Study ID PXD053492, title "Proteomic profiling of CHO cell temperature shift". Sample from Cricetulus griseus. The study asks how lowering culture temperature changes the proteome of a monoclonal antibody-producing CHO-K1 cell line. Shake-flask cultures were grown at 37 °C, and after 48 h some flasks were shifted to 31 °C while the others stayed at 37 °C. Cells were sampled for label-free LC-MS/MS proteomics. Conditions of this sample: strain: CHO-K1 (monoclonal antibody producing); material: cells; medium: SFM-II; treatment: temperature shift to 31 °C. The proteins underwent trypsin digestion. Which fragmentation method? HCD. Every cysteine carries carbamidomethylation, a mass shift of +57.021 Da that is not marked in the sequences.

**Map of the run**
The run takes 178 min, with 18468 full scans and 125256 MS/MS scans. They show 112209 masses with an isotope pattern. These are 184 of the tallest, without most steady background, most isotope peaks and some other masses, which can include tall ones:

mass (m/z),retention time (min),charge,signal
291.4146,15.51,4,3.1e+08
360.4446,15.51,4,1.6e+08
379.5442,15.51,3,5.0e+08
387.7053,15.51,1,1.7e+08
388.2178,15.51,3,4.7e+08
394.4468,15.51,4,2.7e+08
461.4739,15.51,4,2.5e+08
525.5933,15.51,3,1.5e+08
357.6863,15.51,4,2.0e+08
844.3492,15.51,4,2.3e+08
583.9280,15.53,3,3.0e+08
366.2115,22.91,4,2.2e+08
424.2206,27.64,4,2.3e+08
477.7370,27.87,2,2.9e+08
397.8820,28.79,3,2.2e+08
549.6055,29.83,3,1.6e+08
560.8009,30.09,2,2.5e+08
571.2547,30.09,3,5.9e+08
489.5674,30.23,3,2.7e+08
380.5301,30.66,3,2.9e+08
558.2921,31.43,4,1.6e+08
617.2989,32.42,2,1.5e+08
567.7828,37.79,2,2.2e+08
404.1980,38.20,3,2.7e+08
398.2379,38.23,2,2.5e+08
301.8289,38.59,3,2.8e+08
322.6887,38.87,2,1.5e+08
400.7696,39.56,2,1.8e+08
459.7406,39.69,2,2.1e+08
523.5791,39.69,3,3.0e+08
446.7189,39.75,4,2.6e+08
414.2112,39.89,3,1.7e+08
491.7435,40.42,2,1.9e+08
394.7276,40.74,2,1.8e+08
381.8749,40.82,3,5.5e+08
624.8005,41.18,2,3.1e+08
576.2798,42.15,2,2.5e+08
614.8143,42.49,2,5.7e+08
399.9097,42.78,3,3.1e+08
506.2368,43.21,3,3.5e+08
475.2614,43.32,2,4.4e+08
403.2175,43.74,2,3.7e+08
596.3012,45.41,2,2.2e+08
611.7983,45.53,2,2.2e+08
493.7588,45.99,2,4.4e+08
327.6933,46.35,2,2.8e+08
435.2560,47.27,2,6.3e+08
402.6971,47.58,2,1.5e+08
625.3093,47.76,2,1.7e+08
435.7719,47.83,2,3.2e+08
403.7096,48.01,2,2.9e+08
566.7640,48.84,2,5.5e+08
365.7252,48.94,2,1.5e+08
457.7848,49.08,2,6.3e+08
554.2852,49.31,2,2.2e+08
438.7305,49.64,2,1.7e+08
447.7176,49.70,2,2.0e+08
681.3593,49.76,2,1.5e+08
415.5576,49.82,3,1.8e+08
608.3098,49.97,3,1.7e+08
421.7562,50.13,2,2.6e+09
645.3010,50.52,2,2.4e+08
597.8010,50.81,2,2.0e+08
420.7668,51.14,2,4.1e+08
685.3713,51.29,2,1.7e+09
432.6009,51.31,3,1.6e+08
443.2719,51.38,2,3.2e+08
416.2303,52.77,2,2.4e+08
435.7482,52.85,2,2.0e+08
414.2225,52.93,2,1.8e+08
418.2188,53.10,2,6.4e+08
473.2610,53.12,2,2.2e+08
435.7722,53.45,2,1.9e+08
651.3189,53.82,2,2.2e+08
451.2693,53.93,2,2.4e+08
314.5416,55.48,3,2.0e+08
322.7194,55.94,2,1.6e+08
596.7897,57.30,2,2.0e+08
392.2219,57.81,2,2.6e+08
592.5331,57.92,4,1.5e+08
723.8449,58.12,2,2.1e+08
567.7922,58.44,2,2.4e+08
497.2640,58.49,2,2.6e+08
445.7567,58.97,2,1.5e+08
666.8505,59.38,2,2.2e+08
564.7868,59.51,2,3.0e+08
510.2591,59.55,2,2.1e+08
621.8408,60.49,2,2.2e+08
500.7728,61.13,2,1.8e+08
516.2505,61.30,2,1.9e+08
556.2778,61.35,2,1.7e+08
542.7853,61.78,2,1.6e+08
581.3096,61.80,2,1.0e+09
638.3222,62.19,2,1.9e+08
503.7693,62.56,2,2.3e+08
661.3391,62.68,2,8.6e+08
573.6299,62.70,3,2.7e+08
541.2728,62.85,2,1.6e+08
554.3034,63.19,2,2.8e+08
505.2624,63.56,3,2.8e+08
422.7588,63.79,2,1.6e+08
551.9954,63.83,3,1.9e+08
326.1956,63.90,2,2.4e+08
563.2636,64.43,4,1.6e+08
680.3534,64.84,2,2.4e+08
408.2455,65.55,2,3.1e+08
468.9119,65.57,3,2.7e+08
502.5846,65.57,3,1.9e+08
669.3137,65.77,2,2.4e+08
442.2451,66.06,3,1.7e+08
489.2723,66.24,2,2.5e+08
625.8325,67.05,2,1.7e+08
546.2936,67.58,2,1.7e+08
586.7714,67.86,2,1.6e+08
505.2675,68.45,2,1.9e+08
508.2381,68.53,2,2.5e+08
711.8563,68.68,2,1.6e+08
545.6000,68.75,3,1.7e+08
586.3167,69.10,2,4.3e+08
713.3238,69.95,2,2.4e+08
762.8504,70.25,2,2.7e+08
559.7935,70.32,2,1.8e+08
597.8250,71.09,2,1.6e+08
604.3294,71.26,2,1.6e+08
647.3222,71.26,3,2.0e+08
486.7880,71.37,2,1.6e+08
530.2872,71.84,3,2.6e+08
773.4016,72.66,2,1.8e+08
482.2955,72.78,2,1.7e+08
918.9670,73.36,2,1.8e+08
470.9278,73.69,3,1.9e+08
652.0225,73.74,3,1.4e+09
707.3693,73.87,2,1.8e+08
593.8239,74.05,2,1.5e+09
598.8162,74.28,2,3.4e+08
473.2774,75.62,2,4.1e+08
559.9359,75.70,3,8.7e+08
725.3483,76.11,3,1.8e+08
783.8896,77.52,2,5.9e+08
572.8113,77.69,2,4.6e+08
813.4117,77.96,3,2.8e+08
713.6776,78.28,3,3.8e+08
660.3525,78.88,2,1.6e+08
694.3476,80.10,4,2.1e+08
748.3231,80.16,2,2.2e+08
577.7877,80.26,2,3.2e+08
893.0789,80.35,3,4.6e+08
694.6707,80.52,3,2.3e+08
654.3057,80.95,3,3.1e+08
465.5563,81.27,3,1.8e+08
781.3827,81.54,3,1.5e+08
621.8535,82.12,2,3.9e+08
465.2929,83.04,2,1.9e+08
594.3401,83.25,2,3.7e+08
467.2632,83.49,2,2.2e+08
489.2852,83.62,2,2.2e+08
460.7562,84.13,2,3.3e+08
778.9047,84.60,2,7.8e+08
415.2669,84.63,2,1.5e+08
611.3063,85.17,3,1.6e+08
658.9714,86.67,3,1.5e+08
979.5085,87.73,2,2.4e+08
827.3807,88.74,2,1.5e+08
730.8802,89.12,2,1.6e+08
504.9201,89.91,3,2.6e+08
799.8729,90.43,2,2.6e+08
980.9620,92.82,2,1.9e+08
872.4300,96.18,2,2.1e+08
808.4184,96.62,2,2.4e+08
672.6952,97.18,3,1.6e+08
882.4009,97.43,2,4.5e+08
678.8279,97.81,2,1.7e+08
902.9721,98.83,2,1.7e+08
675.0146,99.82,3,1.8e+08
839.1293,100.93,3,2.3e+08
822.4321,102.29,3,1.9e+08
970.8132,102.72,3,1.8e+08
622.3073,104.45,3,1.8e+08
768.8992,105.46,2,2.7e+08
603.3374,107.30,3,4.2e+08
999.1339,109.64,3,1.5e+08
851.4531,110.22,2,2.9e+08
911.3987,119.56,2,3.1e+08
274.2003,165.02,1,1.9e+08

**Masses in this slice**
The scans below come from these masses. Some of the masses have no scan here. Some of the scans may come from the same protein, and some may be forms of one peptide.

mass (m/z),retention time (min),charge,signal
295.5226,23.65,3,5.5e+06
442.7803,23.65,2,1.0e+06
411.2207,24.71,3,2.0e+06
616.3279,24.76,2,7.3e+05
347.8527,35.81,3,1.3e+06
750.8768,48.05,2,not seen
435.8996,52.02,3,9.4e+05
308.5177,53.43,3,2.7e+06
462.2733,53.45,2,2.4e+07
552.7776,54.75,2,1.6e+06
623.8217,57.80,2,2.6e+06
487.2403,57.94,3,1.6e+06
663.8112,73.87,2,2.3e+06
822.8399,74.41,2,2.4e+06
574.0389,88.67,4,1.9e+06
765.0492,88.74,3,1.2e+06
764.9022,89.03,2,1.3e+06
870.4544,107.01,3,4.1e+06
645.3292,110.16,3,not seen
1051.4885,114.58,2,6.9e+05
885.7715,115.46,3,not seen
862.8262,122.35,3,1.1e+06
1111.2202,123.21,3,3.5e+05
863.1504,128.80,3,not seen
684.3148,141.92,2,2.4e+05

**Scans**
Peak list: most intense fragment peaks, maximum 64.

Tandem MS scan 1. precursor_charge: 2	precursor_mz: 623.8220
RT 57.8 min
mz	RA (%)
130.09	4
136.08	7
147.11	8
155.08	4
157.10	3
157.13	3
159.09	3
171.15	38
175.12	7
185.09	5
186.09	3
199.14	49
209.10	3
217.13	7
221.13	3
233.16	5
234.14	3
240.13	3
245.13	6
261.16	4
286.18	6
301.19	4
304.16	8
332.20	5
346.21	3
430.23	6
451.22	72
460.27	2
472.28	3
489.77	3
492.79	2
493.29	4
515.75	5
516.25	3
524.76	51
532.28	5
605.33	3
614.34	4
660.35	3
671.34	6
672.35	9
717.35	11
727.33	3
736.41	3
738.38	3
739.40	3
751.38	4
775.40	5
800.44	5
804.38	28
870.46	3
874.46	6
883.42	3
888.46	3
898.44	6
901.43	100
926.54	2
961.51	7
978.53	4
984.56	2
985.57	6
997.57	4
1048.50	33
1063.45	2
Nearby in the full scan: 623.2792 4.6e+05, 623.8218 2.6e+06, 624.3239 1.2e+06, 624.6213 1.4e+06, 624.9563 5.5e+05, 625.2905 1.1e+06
Annotated peaks: int(PS-CO) = 157.10, a2 = 171.15, y1 = 175.12, int(PS) = 185.09, int(GQ) = 186.09, b2 = 199.14, int(FP-CO) = 217.13, int(FP) = 245.13, y2 = 304.16, b3 = 346.21, y8 2+ = 451.22, y9-H2O 2+ = 515.75, y9-NH3 2+ = 516.25, y9 2+ = 524.76, y4 = 532.28, y6 = 717.35, y7 = 804.38, y8-H2O = 883.42, y8 = 901.43, y9 = 1048.50
Best match: VVFPSGQVEER
Estimated probability: 99%
Not ruled out: nothing close
Protein: Mitochondrial rRNA methyltransferase 3 (Mrm3, G3HTH0)

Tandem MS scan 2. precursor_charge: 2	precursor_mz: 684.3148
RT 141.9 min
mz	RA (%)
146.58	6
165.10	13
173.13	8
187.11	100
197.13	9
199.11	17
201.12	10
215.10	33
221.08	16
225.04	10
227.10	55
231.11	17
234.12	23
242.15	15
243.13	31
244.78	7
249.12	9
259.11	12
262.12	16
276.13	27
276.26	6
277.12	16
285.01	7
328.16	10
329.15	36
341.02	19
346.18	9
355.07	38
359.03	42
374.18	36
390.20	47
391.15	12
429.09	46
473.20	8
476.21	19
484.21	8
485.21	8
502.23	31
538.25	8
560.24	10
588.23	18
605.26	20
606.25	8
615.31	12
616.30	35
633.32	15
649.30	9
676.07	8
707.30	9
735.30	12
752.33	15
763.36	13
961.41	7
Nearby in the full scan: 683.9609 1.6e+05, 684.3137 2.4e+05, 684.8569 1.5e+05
Annotated peaks: a2 = 187.11, int(PE-CO) = 199.11, b2 = 215.10, int(PE) = 227.10, int(FQ(-17.03)-CO) = 231.11, int(NF-CO) = 234.12, y2 = 243.13, int(FE-CO) = 249.12, int(FQ(-17.03)) = 259.11, int(NF) = 262.12, int(FE) = 277.12, b3 = 329.15, y3 = 390.20, b4 = 476.21, y4-NH3 = 502.23, b5-NH3 = 588.23, b5 = 605.26, y5 = 616.30, b6-NH3 = 735.30, b6 = 752.33, y6 = 763.36, b8-NH3 = 961.41
Best match: DVNFEFPEFQ(-17.03)L
Estimated probability: 25%
Not ruled out: nothing close
Protein: 40S ribosomal protein S7 (Rps7, A0A3L7HDQ3), if the peptide is right

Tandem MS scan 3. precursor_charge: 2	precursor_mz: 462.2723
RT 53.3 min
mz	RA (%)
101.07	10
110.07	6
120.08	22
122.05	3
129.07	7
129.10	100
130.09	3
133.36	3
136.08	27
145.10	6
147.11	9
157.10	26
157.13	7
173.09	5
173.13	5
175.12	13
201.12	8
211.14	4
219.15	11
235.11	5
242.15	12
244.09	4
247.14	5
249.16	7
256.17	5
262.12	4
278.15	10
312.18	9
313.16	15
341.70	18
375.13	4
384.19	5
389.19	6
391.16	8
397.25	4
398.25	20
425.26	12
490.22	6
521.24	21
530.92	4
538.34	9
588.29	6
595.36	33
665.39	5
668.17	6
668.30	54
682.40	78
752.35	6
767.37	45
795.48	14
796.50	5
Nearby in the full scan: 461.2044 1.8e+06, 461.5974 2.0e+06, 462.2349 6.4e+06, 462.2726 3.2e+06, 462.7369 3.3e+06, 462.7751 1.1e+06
Annotated peaks: a2 = 101.07, imm H = 110.07, b2 = 129.07, y1 = 175.12, b3 = 242.15, y2 = 312.18, y6 2+ = 341.70, y7 2+ = 398.25, y3 = 425.26, y4 = 538.34, y5 = 595.36, y6 = 682.40, y7 = 795.48
Best match: GALSGLLHR
Estimated probability: 99%
Not ruled out: nothing close
Protein: Trifunctional enzyme subunit beta, mitochondrial (Hadhb, A0A8C2MCX5)

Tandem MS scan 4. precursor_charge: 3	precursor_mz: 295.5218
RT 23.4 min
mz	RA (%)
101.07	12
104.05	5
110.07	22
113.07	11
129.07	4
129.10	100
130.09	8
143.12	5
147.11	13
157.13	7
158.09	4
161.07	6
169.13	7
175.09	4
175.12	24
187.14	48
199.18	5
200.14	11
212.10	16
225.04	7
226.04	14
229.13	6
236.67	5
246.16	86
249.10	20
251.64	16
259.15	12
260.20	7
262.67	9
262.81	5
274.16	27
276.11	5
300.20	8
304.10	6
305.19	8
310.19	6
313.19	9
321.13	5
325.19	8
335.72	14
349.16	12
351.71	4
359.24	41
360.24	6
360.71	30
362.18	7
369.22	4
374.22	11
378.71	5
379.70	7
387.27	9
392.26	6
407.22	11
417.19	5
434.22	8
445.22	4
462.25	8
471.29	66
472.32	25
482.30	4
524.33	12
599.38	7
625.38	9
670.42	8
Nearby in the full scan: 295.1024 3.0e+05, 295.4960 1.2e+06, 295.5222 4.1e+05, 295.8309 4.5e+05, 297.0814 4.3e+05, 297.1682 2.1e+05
Annotated peaks: y1-H2O = 129.10, y1-NH3 = 130.09, y1 = 147.11, a2 = 187.14, y2 = 260.20, y5 2+ = 300.20, b6 2+ = 313.19, int(PNI) = 325.19, y6 2+ = 335.72, y7 2+ = 392.26, y4 = 471.29, y5 = 599.38, y6 = 670.42
Best match: TLAKPNIK
Estimated probability: 99%
Not ruled out: nothing close
Protein: Trifunctional enzyme subunit beta, mitochondrial (Hadhb, A0A8C2MCX5)

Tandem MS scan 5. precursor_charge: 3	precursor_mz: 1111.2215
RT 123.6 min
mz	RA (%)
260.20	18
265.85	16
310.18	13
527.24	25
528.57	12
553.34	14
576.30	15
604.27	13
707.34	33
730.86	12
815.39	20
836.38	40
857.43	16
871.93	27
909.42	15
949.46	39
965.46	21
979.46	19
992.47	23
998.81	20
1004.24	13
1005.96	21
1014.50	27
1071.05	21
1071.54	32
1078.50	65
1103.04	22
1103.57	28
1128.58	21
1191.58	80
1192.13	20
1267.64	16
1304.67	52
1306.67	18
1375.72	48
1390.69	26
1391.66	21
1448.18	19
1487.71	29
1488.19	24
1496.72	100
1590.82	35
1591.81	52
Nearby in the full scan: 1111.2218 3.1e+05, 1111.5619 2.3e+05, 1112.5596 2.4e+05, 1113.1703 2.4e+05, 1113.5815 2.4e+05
Annotated peaks: y2 = 260.20, b5 = 553.34, y5 = 576.30, y6 = 707.34, y7 = 836.38, y8 = 949.46, b19 2+ = 1014.50, b20 2+ = 1071.05, y9 = 1078.50, y10 = 1191.58, b22 2+ = 1192.13, y11 = 1304.67, y12 = 1375.72, y27-NH3 2+ = 1487.71, y14 = 1590.82
Best match: IVKPN(+0.98)GEKPDEFESGISQALLELEMNSDLK
Estimated probability: 85%
Not ruled out: nothing close
Protein: 40S ribosomal protein S7 (Rps7, A0A3L7HDQ3)

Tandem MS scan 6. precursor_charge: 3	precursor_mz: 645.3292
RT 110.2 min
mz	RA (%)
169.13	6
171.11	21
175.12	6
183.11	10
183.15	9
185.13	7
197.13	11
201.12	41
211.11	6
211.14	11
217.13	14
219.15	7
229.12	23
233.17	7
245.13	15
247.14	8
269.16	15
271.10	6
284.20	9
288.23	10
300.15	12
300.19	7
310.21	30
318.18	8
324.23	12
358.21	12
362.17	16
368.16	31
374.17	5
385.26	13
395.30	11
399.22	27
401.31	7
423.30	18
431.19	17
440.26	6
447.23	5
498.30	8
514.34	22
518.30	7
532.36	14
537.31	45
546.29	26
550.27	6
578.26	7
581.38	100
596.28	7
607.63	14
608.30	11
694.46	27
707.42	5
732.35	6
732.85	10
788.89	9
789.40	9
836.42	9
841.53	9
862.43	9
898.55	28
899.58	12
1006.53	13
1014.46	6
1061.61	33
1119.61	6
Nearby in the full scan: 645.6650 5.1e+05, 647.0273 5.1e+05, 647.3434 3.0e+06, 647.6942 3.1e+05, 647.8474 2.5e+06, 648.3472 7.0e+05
Annotated peaks: a2 = 183.15, b2 = 211.14, y2 = 271.10, b3 = 358.21, y3 = 368.16, y16 3+ = 607.63, y13 2+ = 732.35, y13 2+ isotope = 732.85, y14 2+ = 788.89, y14 2+ isotope = 789.40, y15 2+ = 862.43
Best match: IPFLLSGTSYKDLMPHD
Estimated probability: 45%
Not ruled out: nothing close
Protein: Trifunctional enzyme subunit beta, mitochondrial (Hadhb, A0A8C2MCX5), if the peptide is right

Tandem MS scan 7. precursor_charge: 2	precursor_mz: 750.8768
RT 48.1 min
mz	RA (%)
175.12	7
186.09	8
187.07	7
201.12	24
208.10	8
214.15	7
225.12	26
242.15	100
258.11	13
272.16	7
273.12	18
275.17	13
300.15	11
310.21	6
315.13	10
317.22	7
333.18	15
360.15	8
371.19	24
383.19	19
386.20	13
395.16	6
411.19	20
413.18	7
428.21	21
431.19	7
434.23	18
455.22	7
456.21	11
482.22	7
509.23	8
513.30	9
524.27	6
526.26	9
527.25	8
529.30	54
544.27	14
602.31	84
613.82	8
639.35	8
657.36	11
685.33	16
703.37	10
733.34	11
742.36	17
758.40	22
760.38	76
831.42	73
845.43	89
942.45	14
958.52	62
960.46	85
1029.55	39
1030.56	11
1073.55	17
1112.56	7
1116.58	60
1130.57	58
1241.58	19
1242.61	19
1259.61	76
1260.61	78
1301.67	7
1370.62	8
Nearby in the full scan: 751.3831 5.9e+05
Annotated peaks: int(EG) = 187.07, a2 = 214.15, b2-NH3 = 225.12, b2 = 242.15, int(QE) = 258.11, int(EGL) = 300.15, int(QEG) = 315.13, y3 = 333.18, b3 = 371.19, b4-NH3 = 411.19, b4 = 428.21, y4 = 434.23, int(PATGE) = 456.21, b5-NH3 = 524.27, y6 = 602.31, y14-H2O 2+ = 685.33, y7 = 703.37, precursor-NH3 2+ = 742.36, y8 = 760.38, y9 = 831.42, y10-H2O = 942.45, y10 = 960.46, y11 = 1073.55, y12-H2O = 1112.56, y12 = 1130.57, y13-H2O = 1241.58, y13 = 1259.61, y13 isotope = 1260.61, y14-NH3 = 1370.62
Best match: LQEGLEAGTPATGEK
Estimated probability: 99%
Not ruled out: nothing close
Protein: Mediator of RNA polymerase II transcription subunit 24 (Med24, A0A8C2M7R5)

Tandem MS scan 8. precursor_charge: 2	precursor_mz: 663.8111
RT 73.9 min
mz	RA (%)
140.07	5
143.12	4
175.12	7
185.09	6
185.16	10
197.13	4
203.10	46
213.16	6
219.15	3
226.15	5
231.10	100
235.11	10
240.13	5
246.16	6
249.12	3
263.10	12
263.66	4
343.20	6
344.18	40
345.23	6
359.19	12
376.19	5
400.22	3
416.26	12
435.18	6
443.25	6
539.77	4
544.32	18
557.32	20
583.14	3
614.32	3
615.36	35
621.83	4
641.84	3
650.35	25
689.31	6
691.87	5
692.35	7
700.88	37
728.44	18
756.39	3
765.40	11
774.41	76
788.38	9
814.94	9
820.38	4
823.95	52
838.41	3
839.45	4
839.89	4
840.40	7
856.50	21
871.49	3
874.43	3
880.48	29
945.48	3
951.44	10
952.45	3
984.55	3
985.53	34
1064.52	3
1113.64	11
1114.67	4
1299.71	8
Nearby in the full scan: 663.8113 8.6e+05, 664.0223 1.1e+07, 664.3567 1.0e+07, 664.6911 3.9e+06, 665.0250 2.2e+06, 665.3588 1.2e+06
Annotated peaks: a2 = 235.11, b2 = 263.10, y3 = 359.19, b3 = 376.19, y6 = 689.31, y7 = 788.38, y8 = 951.44, y9 = 1064.52
Best match: DFIYVSQDPKD
Estimated probability: 50%
Not ruled out: nothing close
Protein: Trifunctional enzyme subunit beta, mitochondrial (Hadhb, A0A8C2MCX5), if the peptide is right

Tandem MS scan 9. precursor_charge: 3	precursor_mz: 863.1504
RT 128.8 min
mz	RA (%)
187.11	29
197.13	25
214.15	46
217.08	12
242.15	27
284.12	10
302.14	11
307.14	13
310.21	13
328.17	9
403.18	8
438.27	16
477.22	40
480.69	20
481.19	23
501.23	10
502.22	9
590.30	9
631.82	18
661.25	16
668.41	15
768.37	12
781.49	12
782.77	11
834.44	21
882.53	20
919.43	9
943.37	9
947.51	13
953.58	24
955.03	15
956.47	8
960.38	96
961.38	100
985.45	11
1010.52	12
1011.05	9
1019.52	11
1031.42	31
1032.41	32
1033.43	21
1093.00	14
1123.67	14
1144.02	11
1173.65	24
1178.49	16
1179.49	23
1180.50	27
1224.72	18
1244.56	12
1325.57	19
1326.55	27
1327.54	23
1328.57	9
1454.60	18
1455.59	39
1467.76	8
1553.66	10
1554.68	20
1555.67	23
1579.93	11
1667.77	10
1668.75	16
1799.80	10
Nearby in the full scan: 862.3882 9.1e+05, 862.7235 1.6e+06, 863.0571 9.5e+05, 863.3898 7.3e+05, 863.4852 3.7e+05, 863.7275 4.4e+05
Annotated peaks: a2 = 214.15, b2 = 242.15, b4 = 438.27, y6 = 668.41, y7 = 781.49, y23 3+ = 782.77, y8 = 882.53, y9 = 953.58, y19 2+ = 955.03, y11 = 1123.67, y23 2+ = 1173.65, y12 = 1224.72
Best match: QIPVLQTNN(+0.98)GPSLTGLATIATHLVK
Estimated probability: 70%
Not ruled out: QIPVLQTN(+0.98)NGPSLTGLATIATHLVK (confidence 10%)
Protein: Eukaryotic translation elongation factor 1 epsilon-1 (EEF1E1, P70102), if the peptide is right

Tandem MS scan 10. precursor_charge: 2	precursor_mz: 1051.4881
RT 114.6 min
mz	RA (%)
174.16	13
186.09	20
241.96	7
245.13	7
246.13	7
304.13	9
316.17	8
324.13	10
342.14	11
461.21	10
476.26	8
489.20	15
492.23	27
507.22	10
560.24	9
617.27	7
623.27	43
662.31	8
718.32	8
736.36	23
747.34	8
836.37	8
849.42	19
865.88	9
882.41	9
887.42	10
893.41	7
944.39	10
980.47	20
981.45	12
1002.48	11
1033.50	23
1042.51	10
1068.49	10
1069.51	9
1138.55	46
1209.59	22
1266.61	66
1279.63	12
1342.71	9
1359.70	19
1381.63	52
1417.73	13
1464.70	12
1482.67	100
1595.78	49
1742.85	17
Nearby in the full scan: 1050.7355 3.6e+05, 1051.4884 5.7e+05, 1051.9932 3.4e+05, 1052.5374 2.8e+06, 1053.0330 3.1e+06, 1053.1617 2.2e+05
Annotated peaks: b2 = 186.09, a3 = 245.13, int(AML) = 316.17, b4-H2O = 342.14, b5-H2O = 489.20, y4 = 492.23, b5 = 507.22, y5 = 623.27, y6 = 736.36, b8 = 836.37, y7 = 849.42, b9 = 893.41, y8 = 980.47, y9-H2O = 1033.50, precursor-H2O 2+ = 1042.51, y10 = 1138.55, y11 = 1209.59, y12 = 1266.61, y13 = 1381.63, y14 = 1482.67, y15 = 1595.78, y16 = 1742.85
Best match: ANSSFLTDGASAMLIMSEEK
Estimated probability: 99%
Not ruled out: nothing close
Protein: Trifunctional enzyme subunit beta, mitochondrial (Hadhb, A0A8C2MCX5)

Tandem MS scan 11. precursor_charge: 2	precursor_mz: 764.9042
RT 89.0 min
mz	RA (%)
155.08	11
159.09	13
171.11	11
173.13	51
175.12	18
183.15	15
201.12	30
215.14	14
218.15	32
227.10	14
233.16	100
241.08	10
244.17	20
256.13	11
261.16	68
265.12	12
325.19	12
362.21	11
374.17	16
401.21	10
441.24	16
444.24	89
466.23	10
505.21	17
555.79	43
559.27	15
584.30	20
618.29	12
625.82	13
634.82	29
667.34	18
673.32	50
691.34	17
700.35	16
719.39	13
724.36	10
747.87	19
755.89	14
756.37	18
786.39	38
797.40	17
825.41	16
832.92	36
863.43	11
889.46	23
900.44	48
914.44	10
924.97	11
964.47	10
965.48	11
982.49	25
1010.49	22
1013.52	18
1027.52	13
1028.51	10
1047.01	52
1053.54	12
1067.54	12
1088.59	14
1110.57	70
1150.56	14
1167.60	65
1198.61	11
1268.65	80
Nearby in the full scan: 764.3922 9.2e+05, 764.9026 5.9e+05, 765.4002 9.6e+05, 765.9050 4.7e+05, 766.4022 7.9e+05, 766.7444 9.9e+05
Annotated peaks: int(GP) = 155.08, y2-NH3 = 201.12, int(LT) = 215.14, y2 = 218.15, int(PE) = 227.10, a2 = 233.16, int(TGP) = 256.13, b2 = 261.16, int(PLN) = 325.19, b3 = 362.21, b4-H2O = 401.21, y4 = 444.24, y10 2+ = 555.79, y5 = 559.27, y11 2+ = 584.30, y12-H2O 2+ = 625.82, y12 2+ = 634.82, int(PLNLND) = 667.34, y6 = 673.32, precursor-H2O 2+ = 755.89, y7 = 786.39, y8 = 900.44, y9 = 1013.52, b10-H2O = 1067.54, y10 = 1110.57, y11-NH3 = 1150.56, y11 = 1167.60, y12 = 1268.65
Best match: FLTGPLNLNDPEAK
Estimated probability: 99%
Not ruled out: nothing close
Protein: Vacuolar fusion protein CCZ1 homolog isoform X1 (LOC100769148, A0A9J7FVR3)

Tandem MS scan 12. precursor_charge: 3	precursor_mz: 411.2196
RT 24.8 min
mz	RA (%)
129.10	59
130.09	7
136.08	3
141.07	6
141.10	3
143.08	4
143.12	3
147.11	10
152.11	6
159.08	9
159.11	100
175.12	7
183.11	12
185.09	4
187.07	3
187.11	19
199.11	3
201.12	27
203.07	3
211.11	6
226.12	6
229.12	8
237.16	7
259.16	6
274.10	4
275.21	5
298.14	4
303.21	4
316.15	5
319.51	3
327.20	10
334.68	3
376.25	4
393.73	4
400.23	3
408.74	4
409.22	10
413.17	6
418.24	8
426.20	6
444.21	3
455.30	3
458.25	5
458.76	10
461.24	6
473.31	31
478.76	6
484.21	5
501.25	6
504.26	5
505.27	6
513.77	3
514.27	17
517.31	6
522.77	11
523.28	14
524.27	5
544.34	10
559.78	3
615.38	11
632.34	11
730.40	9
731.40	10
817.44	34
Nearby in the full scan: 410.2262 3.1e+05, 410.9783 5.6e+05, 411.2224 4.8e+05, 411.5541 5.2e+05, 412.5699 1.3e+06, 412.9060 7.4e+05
Annotated peaks: y1-H2O = 129.10, y1-NH3 = 130.09, int(AA) = 143.08, y1 = 147.11, int(DA-CO) = 159.08, a2 = 159.11, int(DA) = 187.07, b2 = 187.11, int(PT) = 199.11, int(VE-CO) = 201.12, int(SD) = 203.07, int(VE-H2O) = 211.11, int(VE) = 229.12, y4 2+ = 237.16, int(SDA) = 274.10, y2 = 275.21, b3-H2O = 298.14, b3 = 316.15, int(PTK) = 327.20, y3 = 376.25, y8 2+ = 409.22, y4-H2O = 455.30, y9 2+ = 458.76, y4 = 473.31, y10-H2O 2+ = 514.27, y10 2+ = 523.28, y5 = 544.34, y6 = 615.38, y7 = 730.40, y8 = 817.44
Best match: SVEVSDAAPTKK
Estimated probability: 99%
Not ruled out: nothing close
Protein: Nucleolar GTP-binding protein 2 (Gnl2, G3HE17)

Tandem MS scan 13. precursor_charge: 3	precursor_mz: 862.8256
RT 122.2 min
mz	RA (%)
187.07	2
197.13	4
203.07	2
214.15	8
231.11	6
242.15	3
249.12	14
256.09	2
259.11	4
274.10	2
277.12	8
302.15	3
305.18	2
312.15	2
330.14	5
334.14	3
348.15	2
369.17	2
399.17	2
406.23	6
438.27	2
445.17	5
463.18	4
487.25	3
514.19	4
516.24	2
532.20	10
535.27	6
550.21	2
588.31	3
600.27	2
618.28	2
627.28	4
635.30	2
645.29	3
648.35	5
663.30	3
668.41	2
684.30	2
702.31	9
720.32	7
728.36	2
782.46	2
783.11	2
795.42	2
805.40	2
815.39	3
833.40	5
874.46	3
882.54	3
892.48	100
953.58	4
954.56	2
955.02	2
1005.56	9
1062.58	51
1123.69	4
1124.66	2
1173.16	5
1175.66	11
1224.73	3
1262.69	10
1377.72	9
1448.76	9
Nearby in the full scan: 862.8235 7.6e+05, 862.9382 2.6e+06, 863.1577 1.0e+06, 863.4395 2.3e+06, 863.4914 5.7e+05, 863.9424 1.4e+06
Annotated peaks: a2 = 214.15, b2 = 242.15, b4 = 438.27, y6 = 668.41, y8 = 882.54, y9 = 953.58, y11 = 1123.69, y23 2+ = 1173.16, y12 = 1224.73
Best match: QIPVLQTNNGPSLTGLATIATHLVK
Estimated probability: 90%
Not ruled out: nothing close
Protein: Eukaryotic translation elongation factor 1 epsilon-1 (EEF1E1, P70102)
Probably mixed in: EFADSLGIPFLETSAK, 2+, precursor 862.94. Ions: b2 = 277.12, y3 = 305.18, b3 = 348.15, y4 = 406.23, b4 = 463.18, y5 = 535.27, y6 = 648.35, b6 = 663.30, b7 = 720.32, y7 = 795.42, b8 = 833.40, y8 = 892.48, y9 = 1005.56, y10 = 1062.58, y11 = 1175.66, y13 = 1377.72, y14 = 1448.76

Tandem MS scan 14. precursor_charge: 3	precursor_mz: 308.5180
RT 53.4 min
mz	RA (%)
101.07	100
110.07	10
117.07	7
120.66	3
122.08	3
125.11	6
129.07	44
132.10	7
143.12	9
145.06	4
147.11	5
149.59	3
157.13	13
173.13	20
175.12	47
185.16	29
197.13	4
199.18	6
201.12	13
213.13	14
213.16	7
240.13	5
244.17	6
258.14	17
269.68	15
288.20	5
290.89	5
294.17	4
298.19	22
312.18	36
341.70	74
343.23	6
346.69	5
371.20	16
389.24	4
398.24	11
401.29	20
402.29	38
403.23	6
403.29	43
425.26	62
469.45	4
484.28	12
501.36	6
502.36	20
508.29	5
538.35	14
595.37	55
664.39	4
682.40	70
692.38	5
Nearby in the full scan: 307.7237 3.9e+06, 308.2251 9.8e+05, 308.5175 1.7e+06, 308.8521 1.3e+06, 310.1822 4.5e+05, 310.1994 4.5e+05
The same neutral mass as scan 3, in a different charge state and at about the same time. Shared peaks include that scan's y1, y2, y3, y4, y5, y6, y6 2+ and y7 2+.
Annotated peaks: a2 = 101.07, imm H = 110.07, int(SG-CO) = 117.07, b2 = 129.07, int(SG) = 145.06, int(LS-CO) = 173.13, y1 = 175.12, int(LS) = 201.12, y3 2+ = 213.13, int(LSG-H2O) = 240.13, int(LSG) = 258.14, y4 2+ = 269.68, y2-H2O = 294.17, y5 2+ = 298.19, y2 = 312.18, y6 2+ = 341.70, y7-H2O 2+ = 389.24, y7 2+ = 398.24, y3 = 425.26, y4 = 538.35, y5 = 595.37, y6-H2O = 664.39, y6 = 682.40
Best match: GALSGLLHR
Estimated probability: 99%
Not ruled out: nothing close
Protein: Trifunctional enzyme subunit beta, mitochondrial (Hadhb, A0A8C2MCX5)

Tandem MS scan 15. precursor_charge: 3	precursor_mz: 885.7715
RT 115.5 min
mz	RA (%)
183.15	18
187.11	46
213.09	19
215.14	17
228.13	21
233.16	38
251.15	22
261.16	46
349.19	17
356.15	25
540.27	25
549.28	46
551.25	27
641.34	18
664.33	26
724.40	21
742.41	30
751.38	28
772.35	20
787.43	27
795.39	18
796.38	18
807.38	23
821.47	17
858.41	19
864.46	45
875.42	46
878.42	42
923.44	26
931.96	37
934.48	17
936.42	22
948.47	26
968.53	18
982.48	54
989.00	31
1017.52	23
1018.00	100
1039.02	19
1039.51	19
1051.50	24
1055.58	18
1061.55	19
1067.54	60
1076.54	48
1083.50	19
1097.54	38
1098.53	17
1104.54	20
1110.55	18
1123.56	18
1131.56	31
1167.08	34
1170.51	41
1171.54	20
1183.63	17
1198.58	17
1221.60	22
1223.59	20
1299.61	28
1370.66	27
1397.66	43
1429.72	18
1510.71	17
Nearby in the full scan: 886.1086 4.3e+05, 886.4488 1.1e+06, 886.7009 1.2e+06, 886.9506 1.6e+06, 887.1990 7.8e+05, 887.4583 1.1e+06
Annotated peaks: a2 = 187.11, y7 = 821.47, y18 2+ = 1039.02, y9 = 1055.58, y10 = 1183.63
Best match: DVYSLTPTHDDVQQSFFLAETLK picked at isotope +1
Estimated probability: 60%
Not ruled out: nothing close
Protein: alpha-1,2-Mannosidase (Man1a2, G3H910), if the peptide is right

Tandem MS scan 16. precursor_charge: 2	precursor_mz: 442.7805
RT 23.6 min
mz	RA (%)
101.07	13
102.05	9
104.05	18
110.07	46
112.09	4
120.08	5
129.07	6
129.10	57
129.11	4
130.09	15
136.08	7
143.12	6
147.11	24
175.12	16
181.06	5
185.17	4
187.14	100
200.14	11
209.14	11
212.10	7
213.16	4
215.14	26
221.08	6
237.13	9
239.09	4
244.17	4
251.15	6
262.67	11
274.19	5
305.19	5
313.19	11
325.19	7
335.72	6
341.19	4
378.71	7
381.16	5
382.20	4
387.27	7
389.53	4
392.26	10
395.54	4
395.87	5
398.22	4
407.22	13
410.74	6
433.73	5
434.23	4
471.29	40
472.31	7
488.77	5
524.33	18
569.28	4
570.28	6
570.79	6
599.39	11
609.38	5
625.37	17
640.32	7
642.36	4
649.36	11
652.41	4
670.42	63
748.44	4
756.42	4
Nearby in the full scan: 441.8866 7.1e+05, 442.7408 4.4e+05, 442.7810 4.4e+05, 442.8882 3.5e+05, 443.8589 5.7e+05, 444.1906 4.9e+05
The same neutral mass as scan 4, at another charge and at about the same time. Recurring here: that scan's y1, y4, y5, y6, y6 2+ and y7 2+.
Annotated peaks: y1-H2O = 129.10, y1-NH3 = 130.09, y1 = 147.11, a2 = 187.14, int(AK) = 200.14, int(PN) = 212.10, b2 = 215.14, int(PNI) = 325.19, y6 2+ = 335.72, y7 2+ = 392.26, y4 = 471.29, y5 = 599.39, y6 = 670.42
Best match: TLAKPNIK
Estimated probability: 99%
Not ruled out: nothing close
Protein: Trifunctional enzyme subunit beta, mitochondrial (Hadhb, A0A8C2MCX5)

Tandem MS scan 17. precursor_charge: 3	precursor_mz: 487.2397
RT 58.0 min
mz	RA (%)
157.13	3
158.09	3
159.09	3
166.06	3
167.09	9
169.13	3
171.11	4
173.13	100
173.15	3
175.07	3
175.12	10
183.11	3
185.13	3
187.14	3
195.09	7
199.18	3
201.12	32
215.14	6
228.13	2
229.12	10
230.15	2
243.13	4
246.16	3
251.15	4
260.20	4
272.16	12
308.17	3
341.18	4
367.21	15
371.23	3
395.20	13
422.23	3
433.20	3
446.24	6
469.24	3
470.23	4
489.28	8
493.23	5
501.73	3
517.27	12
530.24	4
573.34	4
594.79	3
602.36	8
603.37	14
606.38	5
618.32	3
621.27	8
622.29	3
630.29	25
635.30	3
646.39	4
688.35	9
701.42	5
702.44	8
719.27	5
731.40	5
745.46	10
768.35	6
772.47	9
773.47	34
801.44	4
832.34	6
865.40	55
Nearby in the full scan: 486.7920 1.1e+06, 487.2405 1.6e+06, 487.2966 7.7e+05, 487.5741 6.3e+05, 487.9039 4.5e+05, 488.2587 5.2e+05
Annotated peaks: y1-NH3 = 158.09, int(GH-CO) = 167.09, int(LG) = 171.11, a2 = 173.13, y1 = 175.12, b2-H2O = 183.11, int(GH) = 195.09, b2 = 201.12, int(LGH) = 308.17, int(LSLG) = 371.23, int(SLGH) = 395.20, y8 2+ = 433.20, y9 2+ = 501.73, y10 2+ = 530.24, y6 = 621.27, y12 2+ = 630.29, y7 = 768.35, y8 = 865.40
Best match: SLSLGHPFGATGCR
Estimated probability: 99%
Not ruled out: nothing close
Protein: Trifunctional enzyme subunit beta, mitochondrial (Hadhb, A0A8C2MCX5)

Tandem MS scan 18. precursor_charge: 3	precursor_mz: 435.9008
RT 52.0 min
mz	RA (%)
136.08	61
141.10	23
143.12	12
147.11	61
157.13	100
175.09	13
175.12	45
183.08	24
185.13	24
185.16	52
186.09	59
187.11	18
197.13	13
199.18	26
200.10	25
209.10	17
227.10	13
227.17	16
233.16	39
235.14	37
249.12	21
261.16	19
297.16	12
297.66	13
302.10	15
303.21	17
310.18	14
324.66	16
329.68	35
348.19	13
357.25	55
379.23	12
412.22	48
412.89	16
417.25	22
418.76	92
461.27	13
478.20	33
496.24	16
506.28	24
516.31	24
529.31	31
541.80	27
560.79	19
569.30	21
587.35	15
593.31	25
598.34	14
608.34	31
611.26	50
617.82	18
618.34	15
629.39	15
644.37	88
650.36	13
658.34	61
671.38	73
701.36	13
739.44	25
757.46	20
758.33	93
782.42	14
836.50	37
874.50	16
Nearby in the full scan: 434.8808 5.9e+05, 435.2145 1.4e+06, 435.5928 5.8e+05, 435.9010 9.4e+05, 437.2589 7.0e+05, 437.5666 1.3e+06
Annotated peaks: a2 = 141.10, y1 = 175.12, b3 = 297.16, y7 2+ = 379.23, y11 3+ = 412.22, y3 = 417.25, y4 = 516.31, y10-NH3 2+ = 560.79, y10 2+ = 569.30, y5 = 587.35, y11 2+ = 617.82, y6 = 644.37, y7-H2O = 739.44, y7 = 757.46
Best match: APQDHIGAVLER
Estimated probability: 99%
Not ruled out: nothing close
Protein: Nucleolar GTP-binding protein 2 (Gnl2, G3HE17)

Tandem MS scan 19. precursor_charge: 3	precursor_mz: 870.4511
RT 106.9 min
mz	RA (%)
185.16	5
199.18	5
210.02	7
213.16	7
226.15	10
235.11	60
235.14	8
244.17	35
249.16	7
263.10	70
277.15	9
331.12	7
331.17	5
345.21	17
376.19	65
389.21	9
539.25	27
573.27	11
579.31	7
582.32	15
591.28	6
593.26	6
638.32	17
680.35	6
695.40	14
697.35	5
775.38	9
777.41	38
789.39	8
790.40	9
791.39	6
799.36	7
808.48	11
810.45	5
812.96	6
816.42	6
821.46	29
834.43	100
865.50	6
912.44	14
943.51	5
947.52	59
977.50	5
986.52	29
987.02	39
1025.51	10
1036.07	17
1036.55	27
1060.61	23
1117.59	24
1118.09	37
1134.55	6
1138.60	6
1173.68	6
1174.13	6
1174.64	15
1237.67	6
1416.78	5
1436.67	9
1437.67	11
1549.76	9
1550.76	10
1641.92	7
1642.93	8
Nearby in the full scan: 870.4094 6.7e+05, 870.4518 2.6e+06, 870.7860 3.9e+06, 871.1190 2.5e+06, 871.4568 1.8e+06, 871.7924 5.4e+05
Annotated peaks: y2-H2O = 226.15, a2 = 235.11, y2 = 244.17, int(IY-CO) = 249.16, b2 = 263.10, int(IY) = 277.15, int(SQD) = 331.12, y3 = 345.21, b3 = 376.19, y7 2+ = 389.21, b4 = 539.25, y5 = 579.31, int(PKDQL) = 582.32, b5 = 638.32, int(PKDQLL) = 695.40, b13 2+ = 775.38, y7 = 777.41, y8-H2O = 816.42, y15 2+ = 821.46, y8 = 834.43, y9 = 947.52, y18 2+ = 986.52, y18 2+ isotope = 987.02, y10 = 1060.61, y20 2+ = 1117.59, y20 2+ isotope = 1118.09, y11 = 1173.68, y21 2+ = 1174.13, y21 2+ isotope = 1174.64, y13 = 1416.78, b12 = 1436.67, b12 isotope = 1437.67, b13 = 1549.76, b13 isotope = 1550.76, y15 = 1641.92, y15 isotope = 1642.93
Best match: DFIYVSQDPKDQLLLGPTYATPK
Estimated probability: 99%
Not ruled out: nothing close
Protein: Trifunctional enzyme subunit beta, mitochondrial (Hadhb, A0A8C2MCX5)

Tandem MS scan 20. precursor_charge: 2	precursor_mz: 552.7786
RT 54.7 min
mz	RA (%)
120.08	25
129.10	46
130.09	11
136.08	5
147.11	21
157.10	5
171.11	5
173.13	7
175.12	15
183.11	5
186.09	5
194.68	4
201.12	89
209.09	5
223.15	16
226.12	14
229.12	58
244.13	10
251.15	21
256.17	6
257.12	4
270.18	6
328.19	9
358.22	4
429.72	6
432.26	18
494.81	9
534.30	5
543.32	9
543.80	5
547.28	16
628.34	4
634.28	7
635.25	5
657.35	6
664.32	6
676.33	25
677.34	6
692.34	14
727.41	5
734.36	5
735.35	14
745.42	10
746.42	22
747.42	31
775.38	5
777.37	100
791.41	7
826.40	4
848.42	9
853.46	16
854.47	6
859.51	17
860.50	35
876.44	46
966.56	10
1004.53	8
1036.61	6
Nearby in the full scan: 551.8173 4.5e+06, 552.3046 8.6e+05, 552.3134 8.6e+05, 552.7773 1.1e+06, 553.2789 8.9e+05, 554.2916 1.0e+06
Annotated peaks: int(GV-CO) = 129.10, int(GV) = 157.10, y1 = 175.12, a2 = 201.12, b2 = 229.12, b3 = 328.19, y8-H2O 2+ = 429.72, y4 = 432.26, y5 = 547.28, y6 = 676.33, y7 = 777.37, y8 = 876.44
Best match: DLVTEDTGVR
Estimated probability: 99%
Not ruled out: nothing close
Protein: Nucleolar GTP-binding protein 2 (Gnl2, G3HE17)

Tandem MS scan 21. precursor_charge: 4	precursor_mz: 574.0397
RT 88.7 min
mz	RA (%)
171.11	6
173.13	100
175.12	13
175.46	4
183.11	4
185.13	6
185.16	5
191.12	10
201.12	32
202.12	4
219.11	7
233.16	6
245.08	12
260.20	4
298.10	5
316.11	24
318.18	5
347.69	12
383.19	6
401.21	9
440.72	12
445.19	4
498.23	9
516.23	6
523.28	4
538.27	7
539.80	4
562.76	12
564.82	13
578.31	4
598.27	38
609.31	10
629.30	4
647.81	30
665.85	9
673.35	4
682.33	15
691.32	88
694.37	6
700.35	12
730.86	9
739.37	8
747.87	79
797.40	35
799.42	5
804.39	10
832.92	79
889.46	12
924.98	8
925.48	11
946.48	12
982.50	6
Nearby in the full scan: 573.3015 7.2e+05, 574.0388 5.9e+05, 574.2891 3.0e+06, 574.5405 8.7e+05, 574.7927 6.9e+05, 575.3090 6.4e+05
Annotated peaks: int(AV) = 171.11, a2 = 173.13, y1 = 175.12, b2-H2O = 183.11, int(AI) = 185.13, b2 = 201.12, int(ED) = 245.08, int(EDA-H2O) = 298.10, int(EDA) = 316.11, y5 2+ = 347.69, y3 = 401.21, y7 2+ = 440.72, b4 = 445.19, y8 2+ = 498.23, b5 = 516.23, y4 = 538.27, y9 2+ = 562.76, y10 2+ = 598.27, b6 = 629.30, y11 2+ = 647.81, b7-H2O = 682.33, y12 2+ = 691.32, y5 = 694.37, b7 = 700.35, y13-NH3 2+ = 739.37, y13 2+ = 747.87, y14 2+ = 797.40, b8 = 799.42, y15 2+ = 832.92, y16 2+ = 889.46, y17 2+ = 924.98, y17 2+ isotope = 925.48, y18 2+ = 982.50
Best match: TVEDAIAVLSVAEDADRHPER
Estimated probability: 99%
Not ruled out: nothing close
Protein: Coiled-coil domain containing 124 (Ccdc124, G3H4B6)

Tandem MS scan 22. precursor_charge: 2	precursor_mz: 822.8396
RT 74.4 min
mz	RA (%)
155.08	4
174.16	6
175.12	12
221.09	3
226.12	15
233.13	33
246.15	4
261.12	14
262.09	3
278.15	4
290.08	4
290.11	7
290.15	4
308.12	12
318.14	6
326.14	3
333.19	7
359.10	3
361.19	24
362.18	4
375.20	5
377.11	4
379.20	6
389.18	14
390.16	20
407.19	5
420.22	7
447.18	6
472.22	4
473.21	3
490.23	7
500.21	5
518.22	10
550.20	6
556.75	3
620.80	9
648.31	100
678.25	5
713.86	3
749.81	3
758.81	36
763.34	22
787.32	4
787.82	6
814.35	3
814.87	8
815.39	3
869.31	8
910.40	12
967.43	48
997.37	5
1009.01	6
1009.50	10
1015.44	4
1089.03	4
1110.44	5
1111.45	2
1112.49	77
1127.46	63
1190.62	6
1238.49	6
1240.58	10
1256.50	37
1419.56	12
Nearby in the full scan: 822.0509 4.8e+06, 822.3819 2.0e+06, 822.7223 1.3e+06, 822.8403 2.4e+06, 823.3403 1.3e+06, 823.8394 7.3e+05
Annotated peaks: int(GP) = 155.08, y1 = 175.12, b3 = 226.12, int(PY-CO) = 233.13, y2 = 246.15, int(PY) = 261.12, int(EC-CO) = 262.09, int(EC) = 290.08, int(GPY) = 318.14, y3 = 333.19, a4 = 361.19, b4 = 389.18, int(PYE) = 390.16, y4 = 420.22, int(GPYE) = 447.18, a5 = 490.23, b5-H2O = 500.21, b5 = 518.22, y6 = 648.31, b6 = 678.25, y13-H2O 2+ = 749.81, y13 2+ = 758.81, y7 = 763.34, y14 2+ = 787.32, y14 2+ isotope = 787.82, y8 = 910.40, y9 = 967.43, b9 = 997.37, y10-NH3 = 1110.44, y10 = 1127.46, y11-H2O = 1238.49, y11 = 1256.50, y12 = 1419.56
Best match: AGPYECGFDPMSSAR
Estimated probability: 99%
Not ruled out: nothing close
Protein: NADH-ubiquinone oxidoreductase chain 3 (NADH3, Q27PP8)

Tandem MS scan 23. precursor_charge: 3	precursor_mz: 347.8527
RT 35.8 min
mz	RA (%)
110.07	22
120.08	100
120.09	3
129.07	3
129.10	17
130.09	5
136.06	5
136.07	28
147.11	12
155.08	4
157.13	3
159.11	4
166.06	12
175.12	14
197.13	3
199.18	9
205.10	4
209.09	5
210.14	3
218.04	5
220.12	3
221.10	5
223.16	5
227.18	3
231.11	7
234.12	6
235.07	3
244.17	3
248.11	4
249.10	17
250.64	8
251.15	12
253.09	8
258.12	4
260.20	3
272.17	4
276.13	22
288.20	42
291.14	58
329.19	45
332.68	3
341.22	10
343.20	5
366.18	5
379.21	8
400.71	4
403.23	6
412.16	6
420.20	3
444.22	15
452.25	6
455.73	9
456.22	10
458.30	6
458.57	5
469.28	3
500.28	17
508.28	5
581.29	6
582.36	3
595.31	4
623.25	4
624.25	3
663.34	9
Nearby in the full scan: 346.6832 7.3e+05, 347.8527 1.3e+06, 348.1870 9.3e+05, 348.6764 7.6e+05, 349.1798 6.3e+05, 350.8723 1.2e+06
Annotated peaks: imm H = 110.07, imm Y = 136.07, y1 = 175.12, y4 2+ = 250.64, y2 = 288.20, b3 = 379.21, y6 2+ = 400.71, y3 = 403.23, y7-H2O 2+ = 455.73, y7-NH3 2+ = 456.22, y4 = 500.28, y5 = 663.34
Best match: IQHYPDIR
Estimated probability: 99%
Not ruled out: nothing close
Protein: Eukaryotic translation elongation factor 1 epsilon-1 (EEF1E1, P70102)

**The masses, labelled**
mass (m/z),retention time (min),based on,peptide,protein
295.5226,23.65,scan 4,TLAKPNIK,Hadhb
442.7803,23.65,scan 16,TLAKPNIK,Hadhb
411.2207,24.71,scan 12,SVEVSDAAPTKK,Gnl2
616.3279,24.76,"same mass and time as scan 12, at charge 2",SVEVSDAAPTKK,Gnl2
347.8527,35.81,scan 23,IQHYPDIR,EEF1E1
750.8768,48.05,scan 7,LQEGLEAGTPATGEK,Med24
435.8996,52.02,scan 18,APQDHIGAVLER,Gnl2
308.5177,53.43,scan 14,GALSGLLHR,Hadhb
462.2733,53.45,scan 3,GALSGLLHR,Hadhb
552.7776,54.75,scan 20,DLVTEDTGVR,Gnl2
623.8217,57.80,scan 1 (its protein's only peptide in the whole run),VVFPSGQVEER,Mrm3 (rests on one peptide)
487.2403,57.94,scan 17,SLSLGHPFGATGCR,Hadhb
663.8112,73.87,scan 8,DFIYVSQDPKD (only a guess),"Hadhb, if the peptide is right"
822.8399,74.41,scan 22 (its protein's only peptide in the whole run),AGPYECGFDPMSSAR,NADH3 (rests on one peptide)
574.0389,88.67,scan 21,TVEDAIAVLSVAEDADRHPER,Ccdc124
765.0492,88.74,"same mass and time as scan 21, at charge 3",TVEDAIAVLSVAEDADRHPER,Ccdc124
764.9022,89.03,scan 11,FLTGPLNLNDPEAK,Vacuolar fusion protein CCZ1 homolog isoform X1 (A0A9J7FVR3)
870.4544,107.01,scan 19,DFIYVSQDPKDQLLLGPTYATPK,Hadhb
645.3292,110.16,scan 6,IPFLLSGTSYKDLMPHD (only a guess),"Hadhb, if the peptide is right"
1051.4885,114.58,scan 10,ANSSFLTDGASAMLIMSEEK,Hadhb
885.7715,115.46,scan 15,DVYSLTPTHDDVQQSFFLAETLK picked at isotope +1 (uncertain),"Man1a2, if the peptide is right"
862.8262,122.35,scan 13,QIPVLQTNNGPSLTGLATIATHLVK,EEF1E1
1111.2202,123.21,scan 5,IVKPN(+0.98)GEKPDEFESGISQALLELEMNSDLK,Rps7
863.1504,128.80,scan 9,QIPVLQTNN(+0.98)GPSLTGLATIATHLVK (uncertain),"EEF1E1, if the peptide is right"
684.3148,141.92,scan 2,DVNFEFPEFQ(-17.03)L (only a guess),"Rps7, if the peptide is right"

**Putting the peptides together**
- Scans 3, 4, 10, 14, 16, 17 and 19: 5 peptides of Trifunctional enzyme subunit beta, mitochondrial (Hadhb, A0A8C2MCX5). These scans cover residues 46-53, 83-91, 307-326, 340-362 and 424-437 of its 475 residues. Scans 6 and 8 may belong here too.
- Scans 12, 18 and 20: 3 peptides of Nucleolar GTP-binding protein 2 (Gnl2, G3HE17). These scans cover residues 181-190, 389-400 and 645-656 of its 730 residues.
- Scans 13 and 23: 2 peptides of Eukaryotic translation elongation factor 1 epsilon-1 (EEF1E1, P70102). These scans cover residues 29-53 and 149-156 of its 174 residues. Scan 9 may belong here too.